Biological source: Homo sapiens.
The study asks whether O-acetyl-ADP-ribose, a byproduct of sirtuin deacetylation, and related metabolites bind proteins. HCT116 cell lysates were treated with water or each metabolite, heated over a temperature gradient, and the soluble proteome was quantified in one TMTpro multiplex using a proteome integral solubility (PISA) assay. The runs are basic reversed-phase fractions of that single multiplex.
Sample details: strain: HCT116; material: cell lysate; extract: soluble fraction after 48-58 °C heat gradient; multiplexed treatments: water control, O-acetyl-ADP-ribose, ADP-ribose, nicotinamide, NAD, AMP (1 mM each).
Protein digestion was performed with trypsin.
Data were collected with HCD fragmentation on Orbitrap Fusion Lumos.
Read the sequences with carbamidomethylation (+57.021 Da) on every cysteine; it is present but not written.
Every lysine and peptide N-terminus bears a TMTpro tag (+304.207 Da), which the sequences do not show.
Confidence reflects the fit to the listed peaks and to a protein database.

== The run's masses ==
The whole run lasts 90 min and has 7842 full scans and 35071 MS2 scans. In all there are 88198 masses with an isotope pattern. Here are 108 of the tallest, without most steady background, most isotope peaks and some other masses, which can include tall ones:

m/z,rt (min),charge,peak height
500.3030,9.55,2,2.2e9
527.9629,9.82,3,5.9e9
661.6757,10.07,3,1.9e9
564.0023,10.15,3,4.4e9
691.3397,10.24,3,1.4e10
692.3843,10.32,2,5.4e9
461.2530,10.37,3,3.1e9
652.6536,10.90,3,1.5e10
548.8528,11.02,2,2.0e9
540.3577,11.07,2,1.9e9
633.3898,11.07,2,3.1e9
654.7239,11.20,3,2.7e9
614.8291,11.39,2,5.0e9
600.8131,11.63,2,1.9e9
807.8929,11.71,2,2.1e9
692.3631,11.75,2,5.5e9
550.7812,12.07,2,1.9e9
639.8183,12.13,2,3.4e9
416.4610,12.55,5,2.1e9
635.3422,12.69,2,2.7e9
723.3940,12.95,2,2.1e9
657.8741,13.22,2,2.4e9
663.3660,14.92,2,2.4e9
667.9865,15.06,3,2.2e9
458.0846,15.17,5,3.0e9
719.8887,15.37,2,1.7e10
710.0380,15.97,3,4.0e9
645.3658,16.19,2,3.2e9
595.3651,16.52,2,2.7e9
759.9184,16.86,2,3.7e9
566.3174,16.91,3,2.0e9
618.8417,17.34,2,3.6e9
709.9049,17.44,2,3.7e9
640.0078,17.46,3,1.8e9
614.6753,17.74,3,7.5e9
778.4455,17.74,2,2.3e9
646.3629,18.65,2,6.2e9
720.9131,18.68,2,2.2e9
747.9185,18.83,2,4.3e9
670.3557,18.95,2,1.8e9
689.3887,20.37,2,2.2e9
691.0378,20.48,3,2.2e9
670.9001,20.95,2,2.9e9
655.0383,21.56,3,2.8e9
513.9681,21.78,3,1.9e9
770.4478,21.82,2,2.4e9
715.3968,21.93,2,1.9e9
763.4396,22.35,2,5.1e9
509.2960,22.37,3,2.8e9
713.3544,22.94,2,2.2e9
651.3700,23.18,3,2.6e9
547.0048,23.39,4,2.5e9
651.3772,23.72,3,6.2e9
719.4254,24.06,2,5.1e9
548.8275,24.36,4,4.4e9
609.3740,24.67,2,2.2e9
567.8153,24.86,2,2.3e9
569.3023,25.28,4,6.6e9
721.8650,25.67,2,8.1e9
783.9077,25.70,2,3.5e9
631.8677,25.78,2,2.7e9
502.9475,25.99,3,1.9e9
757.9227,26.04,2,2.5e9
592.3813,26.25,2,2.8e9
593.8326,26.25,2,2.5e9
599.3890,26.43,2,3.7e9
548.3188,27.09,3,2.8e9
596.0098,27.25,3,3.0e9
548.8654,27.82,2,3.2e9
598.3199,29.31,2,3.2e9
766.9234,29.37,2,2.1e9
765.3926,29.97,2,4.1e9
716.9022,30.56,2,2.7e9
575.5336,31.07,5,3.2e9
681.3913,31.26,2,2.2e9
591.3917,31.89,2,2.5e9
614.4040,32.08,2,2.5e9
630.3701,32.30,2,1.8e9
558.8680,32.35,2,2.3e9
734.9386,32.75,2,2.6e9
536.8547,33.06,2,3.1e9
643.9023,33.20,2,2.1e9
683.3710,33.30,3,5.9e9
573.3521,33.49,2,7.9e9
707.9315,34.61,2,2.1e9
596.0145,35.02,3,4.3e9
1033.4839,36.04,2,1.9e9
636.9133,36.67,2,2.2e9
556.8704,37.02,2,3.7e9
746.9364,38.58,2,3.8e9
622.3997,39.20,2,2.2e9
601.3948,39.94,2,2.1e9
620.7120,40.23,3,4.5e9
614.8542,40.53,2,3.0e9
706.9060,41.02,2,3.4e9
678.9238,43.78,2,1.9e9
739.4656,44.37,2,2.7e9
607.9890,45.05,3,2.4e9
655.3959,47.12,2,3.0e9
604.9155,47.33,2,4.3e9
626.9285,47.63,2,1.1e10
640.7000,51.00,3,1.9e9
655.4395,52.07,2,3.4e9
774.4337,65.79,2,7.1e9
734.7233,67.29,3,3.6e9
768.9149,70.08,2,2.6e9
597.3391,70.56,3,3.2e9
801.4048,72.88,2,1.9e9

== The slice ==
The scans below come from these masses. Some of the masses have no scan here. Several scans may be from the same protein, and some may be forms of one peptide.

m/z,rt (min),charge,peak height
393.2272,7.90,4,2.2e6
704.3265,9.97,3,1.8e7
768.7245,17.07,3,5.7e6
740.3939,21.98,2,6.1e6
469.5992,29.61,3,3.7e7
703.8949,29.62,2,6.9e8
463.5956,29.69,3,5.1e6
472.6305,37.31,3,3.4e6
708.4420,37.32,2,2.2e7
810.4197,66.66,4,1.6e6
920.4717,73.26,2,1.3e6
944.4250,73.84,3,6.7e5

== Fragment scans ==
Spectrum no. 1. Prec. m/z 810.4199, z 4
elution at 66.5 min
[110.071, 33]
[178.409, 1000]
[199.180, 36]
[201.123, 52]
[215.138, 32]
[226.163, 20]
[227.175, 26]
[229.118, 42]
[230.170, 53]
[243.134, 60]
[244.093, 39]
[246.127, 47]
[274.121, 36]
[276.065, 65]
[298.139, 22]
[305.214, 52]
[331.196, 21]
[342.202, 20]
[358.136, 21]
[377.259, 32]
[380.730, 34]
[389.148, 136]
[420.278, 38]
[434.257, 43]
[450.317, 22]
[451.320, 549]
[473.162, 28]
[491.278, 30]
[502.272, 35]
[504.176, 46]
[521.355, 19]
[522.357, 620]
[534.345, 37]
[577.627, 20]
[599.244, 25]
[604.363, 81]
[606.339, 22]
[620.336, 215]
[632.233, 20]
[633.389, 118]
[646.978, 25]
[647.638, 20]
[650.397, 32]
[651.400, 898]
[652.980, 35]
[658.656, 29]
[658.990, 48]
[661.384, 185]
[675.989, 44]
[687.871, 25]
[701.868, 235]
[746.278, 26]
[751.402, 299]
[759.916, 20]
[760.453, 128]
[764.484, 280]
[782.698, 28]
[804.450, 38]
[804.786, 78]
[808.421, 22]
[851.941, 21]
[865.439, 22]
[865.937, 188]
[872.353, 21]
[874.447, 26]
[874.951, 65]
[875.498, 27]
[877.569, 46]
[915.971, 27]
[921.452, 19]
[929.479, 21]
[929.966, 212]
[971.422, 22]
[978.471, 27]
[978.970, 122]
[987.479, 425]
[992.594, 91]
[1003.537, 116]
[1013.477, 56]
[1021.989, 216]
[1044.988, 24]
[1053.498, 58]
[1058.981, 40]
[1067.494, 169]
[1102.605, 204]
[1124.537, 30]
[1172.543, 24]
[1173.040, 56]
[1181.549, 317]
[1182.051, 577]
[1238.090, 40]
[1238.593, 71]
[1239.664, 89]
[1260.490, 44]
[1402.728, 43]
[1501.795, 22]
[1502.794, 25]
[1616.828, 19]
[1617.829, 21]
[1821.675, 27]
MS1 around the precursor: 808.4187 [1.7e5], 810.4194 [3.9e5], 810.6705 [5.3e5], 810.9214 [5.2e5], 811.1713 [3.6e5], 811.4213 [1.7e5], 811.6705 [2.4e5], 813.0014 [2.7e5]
Putative peptide: EGLGVNEVHYVDNQDCIDLIEAK (confident, 99%)
Source protein: Unconventional myosin-VI (MYO6, Q9UM54)
Peak annotations: 110.071 -> Imm-H, 199.180 -> LI-CO internal, 201.123 -> EV-CO internal, 215.138 -> IE-CO internal, 226.163 -> y1^2+, 227.175 -> LI internal, 229.118 -> EV internal, 243.134 -> IE internal, 244.093 -> NE internal, 246.127 -> CI-CO internal, 274.121 -> CI internal, 276.065 -> DC internal, 305.214 -> tag ion, 342.202 -> IDL internal, 358.136 -> DNQ internal, 389.148 -> DCI internal, 434.257 -> b1, 451.320 -> y1, 473.162 -> DNQD internal, 491.278 -> b2, 504.176 -> DCID internal, 522.357 -> y2, 604.363 -> b3, 620.336 -> b9^2+, 633.389 -> y3-H2O, 651.400 -> y3, 661.384 -> b4, 701.868 -> b10^2+, 751.402 -> b11^2+, 760.453 -> b5, 764.484 -> y4, 865.937 -> b13^2+, 877.569 -> y5, 921.452 -> b14-NH3^2+, 929.966 -> b14^2+, 978.471 -> b15-H2O^2+, 978.970 -> b15-NH3^2+, 987.479 -> b15^2+, 992.594 -> y6, 1003.537 -> b7, 1058.981 -> b16-NH3^2+, 1067.494 -> b16^2+, 1102.605 -> b8, 1172.543 -> b18-H2O^2+, 1173.040 -> b18-NH3^2+, 1181.549 -> b18^2+, 1182.051 -> b18^2+ isotope, 1238.090 -> b19^2+, 1238.593 -> b19^2+ isotope, 1239.664 -> b9, 1402.728 -> b10, 1501.795 -> b11, 1502.794 -> b11 isotope, 1616.828 -> b12, 1617.829 -> b12 isotope

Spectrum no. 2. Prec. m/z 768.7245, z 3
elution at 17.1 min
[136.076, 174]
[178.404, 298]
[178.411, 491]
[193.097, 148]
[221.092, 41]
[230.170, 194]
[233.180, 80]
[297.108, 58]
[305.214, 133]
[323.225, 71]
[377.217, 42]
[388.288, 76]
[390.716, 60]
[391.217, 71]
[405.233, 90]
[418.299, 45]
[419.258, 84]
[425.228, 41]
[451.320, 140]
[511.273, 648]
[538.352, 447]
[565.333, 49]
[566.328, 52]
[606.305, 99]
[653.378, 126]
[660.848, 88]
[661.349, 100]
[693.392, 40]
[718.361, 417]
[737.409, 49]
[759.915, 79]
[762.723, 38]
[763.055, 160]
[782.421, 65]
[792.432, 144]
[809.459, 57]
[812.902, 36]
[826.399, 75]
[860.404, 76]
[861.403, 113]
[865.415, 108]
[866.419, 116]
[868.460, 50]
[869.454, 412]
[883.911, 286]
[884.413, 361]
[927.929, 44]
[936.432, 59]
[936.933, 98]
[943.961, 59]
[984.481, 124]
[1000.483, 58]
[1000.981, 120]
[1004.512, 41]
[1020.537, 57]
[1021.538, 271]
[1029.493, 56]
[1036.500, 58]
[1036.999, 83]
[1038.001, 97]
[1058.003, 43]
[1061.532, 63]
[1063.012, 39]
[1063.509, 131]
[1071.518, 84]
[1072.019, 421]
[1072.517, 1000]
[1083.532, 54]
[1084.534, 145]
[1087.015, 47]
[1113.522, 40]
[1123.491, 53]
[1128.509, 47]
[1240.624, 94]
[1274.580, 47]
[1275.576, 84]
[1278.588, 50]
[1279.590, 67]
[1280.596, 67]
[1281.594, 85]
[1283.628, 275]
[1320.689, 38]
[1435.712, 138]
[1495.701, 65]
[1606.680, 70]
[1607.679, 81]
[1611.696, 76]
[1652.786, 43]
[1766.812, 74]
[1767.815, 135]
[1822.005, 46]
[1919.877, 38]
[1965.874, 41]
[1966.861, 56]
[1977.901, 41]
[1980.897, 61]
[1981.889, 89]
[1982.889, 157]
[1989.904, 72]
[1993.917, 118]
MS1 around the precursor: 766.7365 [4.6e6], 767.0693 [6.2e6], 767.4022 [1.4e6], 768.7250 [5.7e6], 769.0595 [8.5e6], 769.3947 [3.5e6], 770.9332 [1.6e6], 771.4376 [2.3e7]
Putative peptide: NFSRPDGLEDSEDSK (confident, 99%)
Source protein: Tax1-binding protein 1 (TAX1BP1, Q86VP1)
Peak annotations: 305.214 -> tag ion, 405.233 -> b4^2+, 419.258 -> b1, 451.320 -> y1, 511.273 -> b6^2+, 538.352 -> y2, 566.328 -> b2, 653.378 -> y3, 660.848 -> b9^2+, 661.349 -> b9^2+ isotope, 718.361 -> b10^2+, 762.723 -> precursor-H2O^3+, 763.055 -> precursor-NH3^3+, 782.421 -> y4, 792.432 -> b4-NH3, 809.459 -> b4, 826.399 -> b12^2+, 861.403 -> y13-NH3^2+, 869.454 -> y5, 883.911 -> b13^2+, 884.413 -> b13^2+ isotope, 984.481 -> y6, 1004.512 -> b6-NH3, 1021.538 -> b6, 1061.532 -> b7-NH3, 1113.522 -> y7, 1283.628 -> y9, 1320.689 -> b9, 1435.712 -> b10, 1495.701 -> y11, 1766.812 -> b13, 1767.815 -> b13 isotope

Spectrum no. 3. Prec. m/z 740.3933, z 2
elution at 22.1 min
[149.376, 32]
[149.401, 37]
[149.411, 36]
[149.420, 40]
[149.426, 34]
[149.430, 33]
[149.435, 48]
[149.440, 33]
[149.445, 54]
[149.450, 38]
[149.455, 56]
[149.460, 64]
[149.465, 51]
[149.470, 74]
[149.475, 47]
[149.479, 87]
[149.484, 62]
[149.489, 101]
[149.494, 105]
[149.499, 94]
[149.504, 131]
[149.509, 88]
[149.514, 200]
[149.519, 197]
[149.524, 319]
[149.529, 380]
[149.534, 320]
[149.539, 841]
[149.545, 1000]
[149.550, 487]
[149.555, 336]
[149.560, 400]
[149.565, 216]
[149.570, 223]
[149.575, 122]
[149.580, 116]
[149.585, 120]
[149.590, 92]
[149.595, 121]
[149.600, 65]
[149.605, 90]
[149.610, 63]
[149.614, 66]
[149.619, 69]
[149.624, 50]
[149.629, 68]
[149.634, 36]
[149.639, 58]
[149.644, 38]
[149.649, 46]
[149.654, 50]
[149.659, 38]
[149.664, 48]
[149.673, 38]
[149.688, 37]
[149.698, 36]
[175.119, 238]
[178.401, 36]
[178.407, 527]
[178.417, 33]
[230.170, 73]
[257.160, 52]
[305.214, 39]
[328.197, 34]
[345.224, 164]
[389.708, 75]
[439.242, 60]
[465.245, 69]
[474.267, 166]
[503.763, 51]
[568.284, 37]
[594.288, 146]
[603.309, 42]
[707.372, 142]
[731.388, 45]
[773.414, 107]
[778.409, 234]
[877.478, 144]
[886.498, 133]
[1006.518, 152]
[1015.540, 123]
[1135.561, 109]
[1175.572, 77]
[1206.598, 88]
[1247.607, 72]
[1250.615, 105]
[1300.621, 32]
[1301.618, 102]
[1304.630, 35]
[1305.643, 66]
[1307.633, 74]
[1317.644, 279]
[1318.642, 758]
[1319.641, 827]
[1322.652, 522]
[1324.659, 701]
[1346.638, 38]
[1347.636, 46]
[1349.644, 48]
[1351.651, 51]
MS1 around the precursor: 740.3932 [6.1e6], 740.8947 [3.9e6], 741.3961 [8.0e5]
Putative peptide: CEIAVEEAVR (confident, 99%)
Source protein: Electron transfer flavoprotein subunit beta (ETFB, P38117)
Peak annotations: 175.119 -> y1, 257.160 -> y2-NH3, 305.214 -> tag ion, 328.197 -> y3-NH3, 345.224 -> y3, 465.245 -> b1, 474.267 -> y4, 594.288 -> b2, 603.309 -> y5, 707.372 -> b3, 731.388 -> precursor-H2O^2+, 773.414 -> y7, 778.409 -> b4, 877.478 -> b5, 886.498 -> y8, 1006.518 -> b6, 1015.540 -> y9, 1135.561 -> b7, 1206.598 -> b8

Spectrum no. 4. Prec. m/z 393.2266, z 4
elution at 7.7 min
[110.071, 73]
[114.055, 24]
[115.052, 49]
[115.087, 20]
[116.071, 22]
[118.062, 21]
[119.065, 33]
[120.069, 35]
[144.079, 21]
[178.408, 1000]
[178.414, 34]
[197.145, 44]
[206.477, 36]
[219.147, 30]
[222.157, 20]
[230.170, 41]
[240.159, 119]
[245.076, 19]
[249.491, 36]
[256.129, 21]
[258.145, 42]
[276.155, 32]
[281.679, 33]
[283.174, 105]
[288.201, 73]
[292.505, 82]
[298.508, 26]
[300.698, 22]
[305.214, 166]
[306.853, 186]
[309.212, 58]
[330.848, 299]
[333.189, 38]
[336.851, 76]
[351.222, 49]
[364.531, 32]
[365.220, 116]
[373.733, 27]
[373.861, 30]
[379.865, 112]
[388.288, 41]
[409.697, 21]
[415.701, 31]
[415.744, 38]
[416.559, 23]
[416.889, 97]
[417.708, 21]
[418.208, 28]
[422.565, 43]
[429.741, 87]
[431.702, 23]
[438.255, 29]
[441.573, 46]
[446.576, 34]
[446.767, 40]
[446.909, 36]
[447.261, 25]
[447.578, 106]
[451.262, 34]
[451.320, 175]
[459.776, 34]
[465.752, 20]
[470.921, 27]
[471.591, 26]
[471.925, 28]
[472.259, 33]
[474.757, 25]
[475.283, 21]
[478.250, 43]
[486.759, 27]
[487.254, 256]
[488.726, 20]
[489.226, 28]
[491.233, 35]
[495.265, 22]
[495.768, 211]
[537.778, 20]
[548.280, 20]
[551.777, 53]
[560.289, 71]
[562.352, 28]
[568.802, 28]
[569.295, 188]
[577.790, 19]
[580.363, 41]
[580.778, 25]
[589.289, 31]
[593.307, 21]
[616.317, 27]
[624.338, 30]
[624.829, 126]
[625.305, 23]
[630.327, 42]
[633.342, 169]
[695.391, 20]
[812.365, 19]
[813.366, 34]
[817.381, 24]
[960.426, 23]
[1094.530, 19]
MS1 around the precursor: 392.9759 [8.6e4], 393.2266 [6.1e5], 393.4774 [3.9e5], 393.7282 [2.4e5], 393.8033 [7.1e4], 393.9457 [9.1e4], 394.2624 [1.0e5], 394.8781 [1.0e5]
Putative peptide: RREEDEK (probable, 90%)
Source protein: Unconventional myosin-VI (MYO6, Q9UM54)
Peak annotations: 206.477 -> b2^3+, 249.491 -> b3^3+, 281.679 -> y2-H2O^2+, 292.505 -> b4^3+, 300.698 -> b2-NH3^2+, 305.214 -> tag ion, 309.212 -> b2^2+, 330.848 -> b5^3+, 365.220 -> b3-NH3^2+, 373.733 -> b3^2+, 373.861 -> b6^3+, 429.741 -> b4-NH3^2+, 438.255 -> b4^2+, 451.320 -> y1, 486.759 -> b5-H2O^2+, 487.254 -> b5-NH3^2+, 495.768 -> b5^2+, 551.777 -> b6-NH3^2+, 560.289 -> b6^2+, 562.352 -> y2-H2O, 580.363 -> y2, 695.391 -> y3

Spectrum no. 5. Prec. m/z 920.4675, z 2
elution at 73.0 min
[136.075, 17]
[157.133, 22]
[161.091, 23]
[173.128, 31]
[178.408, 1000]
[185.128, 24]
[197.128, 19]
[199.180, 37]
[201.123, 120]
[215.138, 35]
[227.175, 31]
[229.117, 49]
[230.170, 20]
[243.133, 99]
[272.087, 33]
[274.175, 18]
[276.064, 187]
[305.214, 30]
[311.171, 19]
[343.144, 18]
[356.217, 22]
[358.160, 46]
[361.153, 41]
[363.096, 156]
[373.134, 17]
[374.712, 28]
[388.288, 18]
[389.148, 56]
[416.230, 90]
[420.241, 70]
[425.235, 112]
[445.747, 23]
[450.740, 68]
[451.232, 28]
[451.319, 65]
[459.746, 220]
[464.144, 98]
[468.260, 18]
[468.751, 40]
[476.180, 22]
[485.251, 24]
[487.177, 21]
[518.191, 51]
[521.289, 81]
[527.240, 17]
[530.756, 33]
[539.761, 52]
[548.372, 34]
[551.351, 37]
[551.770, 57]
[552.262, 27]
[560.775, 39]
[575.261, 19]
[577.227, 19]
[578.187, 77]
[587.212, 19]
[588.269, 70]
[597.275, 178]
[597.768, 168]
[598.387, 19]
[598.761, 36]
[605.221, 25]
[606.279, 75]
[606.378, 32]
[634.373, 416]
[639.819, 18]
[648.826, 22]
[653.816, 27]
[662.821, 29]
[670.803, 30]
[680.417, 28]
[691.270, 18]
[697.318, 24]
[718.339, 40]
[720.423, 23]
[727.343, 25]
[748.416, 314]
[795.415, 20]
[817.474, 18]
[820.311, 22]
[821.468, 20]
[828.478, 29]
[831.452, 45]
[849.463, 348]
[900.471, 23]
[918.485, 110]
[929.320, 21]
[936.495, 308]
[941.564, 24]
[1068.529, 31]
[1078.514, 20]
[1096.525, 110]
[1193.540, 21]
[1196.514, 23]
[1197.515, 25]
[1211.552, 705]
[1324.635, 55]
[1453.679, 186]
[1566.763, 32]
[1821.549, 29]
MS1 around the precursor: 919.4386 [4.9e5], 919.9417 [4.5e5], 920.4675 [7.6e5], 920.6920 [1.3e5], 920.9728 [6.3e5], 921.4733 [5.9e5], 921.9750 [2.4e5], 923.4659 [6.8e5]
Putative peptide: DTINTSCDIELLAA (confident, 99%)
Source protein: Unconventional myosin-VI (MYO6, Q9UM54)
Peak annotations: 161.091 -> y2, 274.175 -> y3, 305.214 -> tag ion, 356.217 -> IEL internal, 358.160 -> DIE internal, 363.096 -> SCD internal, 389.148 -> CDI internal, 420.241 -> b1, 464.144 -> TSCD internal, 476.180 -> SCDI internal, 518.191 -> CDIE internal, 521.289 -> b2, 606.378 -> a3, 634.373 -> b3, 720.423 -> a4, 748.416 -> b4, 821.468 -> a5, 831.452 -> b5-H2O, 849.463 -> b5, 918.485 -> b6-H2O, 936.495 -> b6, 1068.529 -> a7, 1078.514 -> b7-H2O, 1096.525 -> b7, 1193.540 -> b8-H2O, 1211.552 -> b8, 1324.635 -> b9, 1453.679 -> b10, 1566.763 -> b11

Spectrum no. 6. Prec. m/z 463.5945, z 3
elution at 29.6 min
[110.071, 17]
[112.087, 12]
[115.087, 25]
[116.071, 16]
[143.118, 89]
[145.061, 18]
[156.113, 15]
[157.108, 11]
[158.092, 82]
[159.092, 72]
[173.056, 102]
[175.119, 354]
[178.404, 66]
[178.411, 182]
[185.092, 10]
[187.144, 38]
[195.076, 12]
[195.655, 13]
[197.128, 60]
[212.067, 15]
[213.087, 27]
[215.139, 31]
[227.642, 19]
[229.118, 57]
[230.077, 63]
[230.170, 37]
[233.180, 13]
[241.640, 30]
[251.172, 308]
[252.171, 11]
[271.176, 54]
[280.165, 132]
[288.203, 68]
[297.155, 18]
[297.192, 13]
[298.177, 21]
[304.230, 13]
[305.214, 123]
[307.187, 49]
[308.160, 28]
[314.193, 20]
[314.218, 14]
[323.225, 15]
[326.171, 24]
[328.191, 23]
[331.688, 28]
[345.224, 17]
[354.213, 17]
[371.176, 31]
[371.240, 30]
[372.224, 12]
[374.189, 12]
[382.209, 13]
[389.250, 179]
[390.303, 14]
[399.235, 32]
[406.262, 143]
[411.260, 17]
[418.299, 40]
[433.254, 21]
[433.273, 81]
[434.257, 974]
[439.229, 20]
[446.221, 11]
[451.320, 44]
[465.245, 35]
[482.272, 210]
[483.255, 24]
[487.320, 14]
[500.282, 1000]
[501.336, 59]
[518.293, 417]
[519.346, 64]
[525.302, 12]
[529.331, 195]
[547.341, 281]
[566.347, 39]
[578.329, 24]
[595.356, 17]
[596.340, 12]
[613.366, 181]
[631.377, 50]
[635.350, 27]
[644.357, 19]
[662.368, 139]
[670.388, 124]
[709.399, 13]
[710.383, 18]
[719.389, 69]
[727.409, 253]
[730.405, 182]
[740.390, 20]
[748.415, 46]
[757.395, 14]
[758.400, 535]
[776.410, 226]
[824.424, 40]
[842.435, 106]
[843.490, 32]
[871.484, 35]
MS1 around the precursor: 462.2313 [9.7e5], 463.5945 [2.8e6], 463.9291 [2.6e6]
Putative peptide: EIDGGLE[-18.0106]TLR (probable, 85%); else EIDGGLET[-18.0106]LR (unlikely, 5%)
Source protein: Electron transfer flavoprotein subunit beta (ETFB, P38117)
Peak annotations (top candidate): 112.087 -> Imm-R-NH3, 145.061 -> DG-CO internal, 157.108 -> y1-H2O, 158.092 -> y1-NH3, 173.056 -> DG internal, 175.119 -> y1, 185.092 -> E[-18.0106]T-CO internal, 187.144 -> TL-CO internal, 195.076 -> E[-18.0106]T-H2O internal, 197.128 -> TL-H2O internal, 213.087 -> E[-18.0106]T internal, 215.139 -> TL internal, 229.118 -> ID internal, 230.077 -> DGG internal, 241.640 -> y4-H2O^2+, 271.176 -> y2-NH3, 288.203 -> y2, 305.214 -> tag ion, 307.187 -> y5^2+, 308.160 -> LE[-18.0106]T-H2O internal, 326.171 -> LE[-18.0106]T internal, 371.240 -> y3-H2O, 372.224 -> y3-NH3, 389.250 -> y3, 406.262 -> a1, 434.257 -> b1, 482.272 -> y4-H2O, 483.255 -> y4-NH3, 500.282 -> y4, 519.346 -> a2, 529.331 -> b2-H2O, 547.341 -> b2, 595.356 -> y5-H2O, 596.340 -> y5-NH3, 613.366 -> y5, 644.357 -> b3-H2O, 662.368 -> b3, 670.388 -> y6, 709.399 -> y7-H2O, 710.383 -> y7-NH3, 719.389 -> b4, 727.409 -> y7, 748.415 -> a5, 758.400 -> b5-H2O, 776.410 -> b5, 824.424 -> y8-H2O, 842.435 -> y8, 871.484 -> b6-H2O

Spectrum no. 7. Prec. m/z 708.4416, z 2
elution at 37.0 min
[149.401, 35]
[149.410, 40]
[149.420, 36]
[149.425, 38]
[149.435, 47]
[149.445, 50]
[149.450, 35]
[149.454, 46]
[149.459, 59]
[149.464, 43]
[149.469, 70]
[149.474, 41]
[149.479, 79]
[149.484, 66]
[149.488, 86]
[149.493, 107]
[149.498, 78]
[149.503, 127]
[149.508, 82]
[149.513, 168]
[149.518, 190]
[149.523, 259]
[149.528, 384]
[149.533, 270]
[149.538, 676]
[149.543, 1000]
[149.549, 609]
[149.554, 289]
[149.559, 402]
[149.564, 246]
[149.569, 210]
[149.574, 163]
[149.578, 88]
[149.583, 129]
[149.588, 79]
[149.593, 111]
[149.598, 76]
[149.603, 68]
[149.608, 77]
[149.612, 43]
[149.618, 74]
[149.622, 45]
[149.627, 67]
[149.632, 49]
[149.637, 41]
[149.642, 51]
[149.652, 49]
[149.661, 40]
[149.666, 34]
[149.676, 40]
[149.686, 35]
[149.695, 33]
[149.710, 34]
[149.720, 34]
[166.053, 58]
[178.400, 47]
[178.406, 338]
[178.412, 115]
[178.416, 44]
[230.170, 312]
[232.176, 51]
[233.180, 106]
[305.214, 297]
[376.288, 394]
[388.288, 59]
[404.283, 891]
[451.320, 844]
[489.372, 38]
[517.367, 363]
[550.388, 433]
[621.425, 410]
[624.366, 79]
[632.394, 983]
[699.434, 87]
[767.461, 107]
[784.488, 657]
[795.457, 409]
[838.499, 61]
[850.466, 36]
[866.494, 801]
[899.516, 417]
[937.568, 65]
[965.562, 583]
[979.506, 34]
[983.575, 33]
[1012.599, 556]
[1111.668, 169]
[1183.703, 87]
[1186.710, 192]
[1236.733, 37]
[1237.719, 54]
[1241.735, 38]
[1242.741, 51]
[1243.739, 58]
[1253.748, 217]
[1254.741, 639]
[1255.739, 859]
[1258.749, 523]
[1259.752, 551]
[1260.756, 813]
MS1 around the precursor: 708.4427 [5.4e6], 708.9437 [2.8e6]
Putative peptide: VIDYAVK (confident, 99%)
Source protein: Electron transfer flavoprotein subunit beta (ETFB, P38117)
Peak annotations: 305.214 -> tag ion, 376.288 -> a1, 404.283 -> b1, 451.320 -> y1, 489.372 -> a2, 517.367 -> b2, 550.388 -> y2, 621.425 -> y3, 632.394 -> b3, 699.434 -> precursor-H2O^2+, 767.461 -> y4-NH3, 784.488 -> y4, 795.457 -> b4, 838.499 -> a5, 866.494 -> b5, 899.516 -> y5, 937.568 -> a6, 965.562 -> b6, 1012.599 -> y6

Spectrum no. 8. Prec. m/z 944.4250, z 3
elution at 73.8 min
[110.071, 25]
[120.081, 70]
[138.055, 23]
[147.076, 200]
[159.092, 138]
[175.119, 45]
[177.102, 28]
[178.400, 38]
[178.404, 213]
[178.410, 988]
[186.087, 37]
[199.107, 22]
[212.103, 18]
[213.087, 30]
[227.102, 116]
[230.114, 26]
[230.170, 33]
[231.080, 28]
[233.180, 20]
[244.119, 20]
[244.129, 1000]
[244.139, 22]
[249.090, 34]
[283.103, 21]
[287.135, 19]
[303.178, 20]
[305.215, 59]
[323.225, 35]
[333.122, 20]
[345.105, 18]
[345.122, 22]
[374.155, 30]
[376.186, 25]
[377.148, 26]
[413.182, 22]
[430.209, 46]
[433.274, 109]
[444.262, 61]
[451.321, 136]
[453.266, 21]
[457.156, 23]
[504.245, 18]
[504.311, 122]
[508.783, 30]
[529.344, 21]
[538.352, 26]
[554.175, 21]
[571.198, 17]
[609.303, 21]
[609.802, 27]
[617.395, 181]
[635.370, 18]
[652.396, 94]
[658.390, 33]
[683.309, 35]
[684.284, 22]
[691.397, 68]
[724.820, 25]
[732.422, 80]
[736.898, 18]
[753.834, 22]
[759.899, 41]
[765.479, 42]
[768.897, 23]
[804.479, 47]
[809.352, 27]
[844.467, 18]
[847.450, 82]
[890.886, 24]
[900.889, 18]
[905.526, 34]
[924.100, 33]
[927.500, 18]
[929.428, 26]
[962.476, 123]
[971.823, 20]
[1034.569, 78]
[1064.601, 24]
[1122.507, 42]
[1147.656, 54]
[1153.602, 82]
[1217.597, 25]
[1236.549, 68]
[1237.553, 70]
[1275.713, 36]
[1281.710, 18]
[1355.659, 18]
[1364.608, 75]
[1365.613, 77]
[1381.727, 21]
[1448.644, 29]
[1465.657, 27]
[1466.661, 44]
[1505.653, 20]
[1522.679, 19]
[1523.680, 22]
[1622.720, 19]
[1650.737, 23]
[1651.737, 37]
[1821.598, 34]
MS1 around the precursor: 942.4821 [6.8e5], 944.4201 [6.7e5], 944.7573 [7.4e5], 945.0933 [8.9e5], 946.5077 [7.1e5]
Putative peptide: QAIDDDCNQTGQM[+15.9949]TAGFLDWPQ (confident, 99%)
Source protein: Electron transfer flavoprotein subunit beta (ETFB, P38117)
Peak annotations: 120.081 -> Imm-F, 147.076 -> y1, 159.092 -> Imm-W, 186.087 -> GQ internal, 212.103 -> QT-H2O internal, 227.102 -> y2-NH3, 230.114 -> QT internal, 231.080 -> M[+15.9949]T-H2O internal, 244.129 -> y2, 249.090 -> M[+15.9949]T internal, 287.135 -> QTG internal, 305.215 -> tag ion, 333.122 -> GQM[+15.9949] internal, 376.186 -> FLD internal, 377.148 -> QM[+15.9949]T internal, 413.182 -> y3-NH3, 430.209 -> y3, 433.274 -> b1, 504.311 -> b2, 617.395 -> b3, 732.422 -> b4, 847.450 -> b5, 962.476 -> b6, 1122.507 -> b7, 1236.549 -> b8, 1237.553 -> b8 isotope, 1364.608 -> b9, 1365.613 -> b9 isotope, 1465.657 -> b10, 1466.661 -> b10 isotope, 1505.653 -> b11-NH3, 1522.679 -> b11, 1523.680 -> b11 isotope, 1650.737 -> b12, 1651.737 -> b12 isotope

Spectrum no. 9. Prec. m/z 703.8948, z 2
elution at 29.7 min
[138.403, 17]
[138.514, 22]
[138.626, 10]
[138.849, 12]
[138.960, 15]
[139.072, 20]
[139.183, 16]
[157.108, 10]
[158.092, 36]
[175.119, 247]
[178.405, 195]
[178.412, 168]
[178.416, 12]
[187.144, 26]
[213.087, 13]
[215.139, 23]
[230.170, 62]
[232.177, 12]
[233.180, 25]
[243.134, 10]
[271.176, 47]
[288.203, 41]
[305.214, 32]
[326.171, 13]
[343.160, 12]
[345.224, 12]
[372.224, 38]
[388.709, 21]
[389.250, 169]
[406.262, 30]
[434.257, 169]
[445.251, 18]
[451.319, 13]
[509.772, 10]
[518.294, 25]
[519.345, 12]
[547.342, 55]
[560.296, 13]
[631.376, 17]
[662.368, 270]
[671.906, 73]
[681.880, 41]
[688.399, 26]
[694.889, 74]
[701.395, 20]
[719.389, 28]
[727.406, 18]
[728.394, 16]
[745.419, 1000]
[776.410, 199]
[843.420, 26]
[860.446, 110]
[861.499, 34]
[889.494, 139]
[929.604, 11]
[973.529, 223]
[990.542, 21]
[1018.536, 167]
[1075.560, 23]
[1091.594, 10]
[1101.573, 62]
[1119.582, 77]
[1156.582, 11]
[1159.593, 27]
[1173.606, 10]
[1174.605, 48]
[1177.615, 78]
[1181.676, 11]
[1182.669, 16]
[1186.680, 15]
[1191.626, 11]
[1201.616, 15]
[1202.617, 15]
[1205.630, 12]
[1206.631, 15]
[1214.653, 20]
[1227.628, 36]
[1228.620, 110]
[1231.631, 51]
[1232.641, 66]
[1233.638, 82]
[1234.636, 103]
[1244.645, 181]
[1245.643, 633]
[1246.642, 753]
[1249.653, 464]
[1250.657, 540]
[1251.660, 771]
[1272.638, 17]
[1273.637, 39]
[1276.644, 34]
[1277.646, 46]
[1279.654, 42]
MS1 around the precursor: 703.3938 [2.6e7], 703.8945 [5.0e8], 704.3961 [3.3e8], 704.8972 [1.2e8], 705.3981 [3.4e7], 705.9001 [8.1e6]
Compared with scan 6, the neutral mass is about 18.01 Da heavier. Recurring here: scan 6's b1, b2, b3, b4, b5, y1, y2 and y3. Shifted by that mass: that scan's y4 to 518.294, y5 to 631.376, y6 to 688.399, y7 to 745.419, y8 to 860.446.
Putative peptide: EIDGGLETLR (confident, 99%)
Source protein: Electron transfer flavoprotein subunit beta (ETFB, P38117)
Peak annotations: 157.108 -> y1-H2O, 158.092 -> y1-NH3, 175.119 -> y1, 271.176 -> y2-NH3, 288.203 -> y2, 305.214 -> tag ion, 343.160 -> IDGG internal, 372.224 -> y3-NH3, 389.250 -> y3, 406.262 -> a1, 434.257 -> b1, 518.294 -> y4, 519.345 -> a2, 547.342 -> b2, 631.376 -> y5, 662.368 -> b3, 688.399 -> y6, 694.889 -> precursor-H2O^2+, 719.389 -> b4, 727.406 -> y7-H2O, 728.394 -> y7-NH3, 745.419 -> y7, 776.410 -> b5, 843.420 -> y8-NH3, 860.446 -> y8, 861.499 -> a6, 889.494 -> b6, 973.529 -> y9, 990.542 -> a7, 1018.536 -> b7, 1091.594 -> a8, 1101.573 -> b8-H2O, 1119.582 -> b8, 1214.653 -> b9-H2O

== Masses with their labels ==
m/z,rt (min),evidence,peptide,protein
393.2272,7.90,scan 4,RREEDEK,MYO6
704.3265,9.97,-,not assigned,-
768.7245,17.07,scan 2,NFSRPDGLEDSEDSK,TAX1BP1
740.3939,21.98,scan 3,CEIAVEEAVR,ETFB
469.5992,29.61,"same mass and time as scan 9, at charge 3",EIDGGLETLR,ETFB
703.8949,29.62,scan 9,EIDGGLETLR,ETFB
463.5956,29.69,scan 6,EIDGGLE[-18.0106]TLR (site uncertain),ETFB
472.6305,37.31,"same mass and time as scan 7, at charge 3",VIDYAVK,ETFB
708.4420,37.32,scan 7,VIDYAVK,ETFB
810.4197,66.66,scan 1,EGLGVNEVHYVDNQDCIDLIEAK,MYO6
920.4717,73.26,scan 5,DTINTSCDIELLAA,MYO6
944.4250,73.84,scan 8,QAIDDDCNQTGQM[+15.9949]TAGFLDWPQ,ETFB

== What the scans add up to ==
- Scans 1, 4 and 5: 3 peptides of Unconventional myosin-VI (MYO6, Q9UM54). These scans cover residues 499-521, 939-945 and 1096-1109 of its 1294 residues.
- Scans 3, 6, 7, 8 and 9: 4 peptides of Electron transfer flavoprotein subunit beta (ETFB, P38117). These scans cover residues 13-19, 42-51, 125-146 and 165-174 of its 255 residues.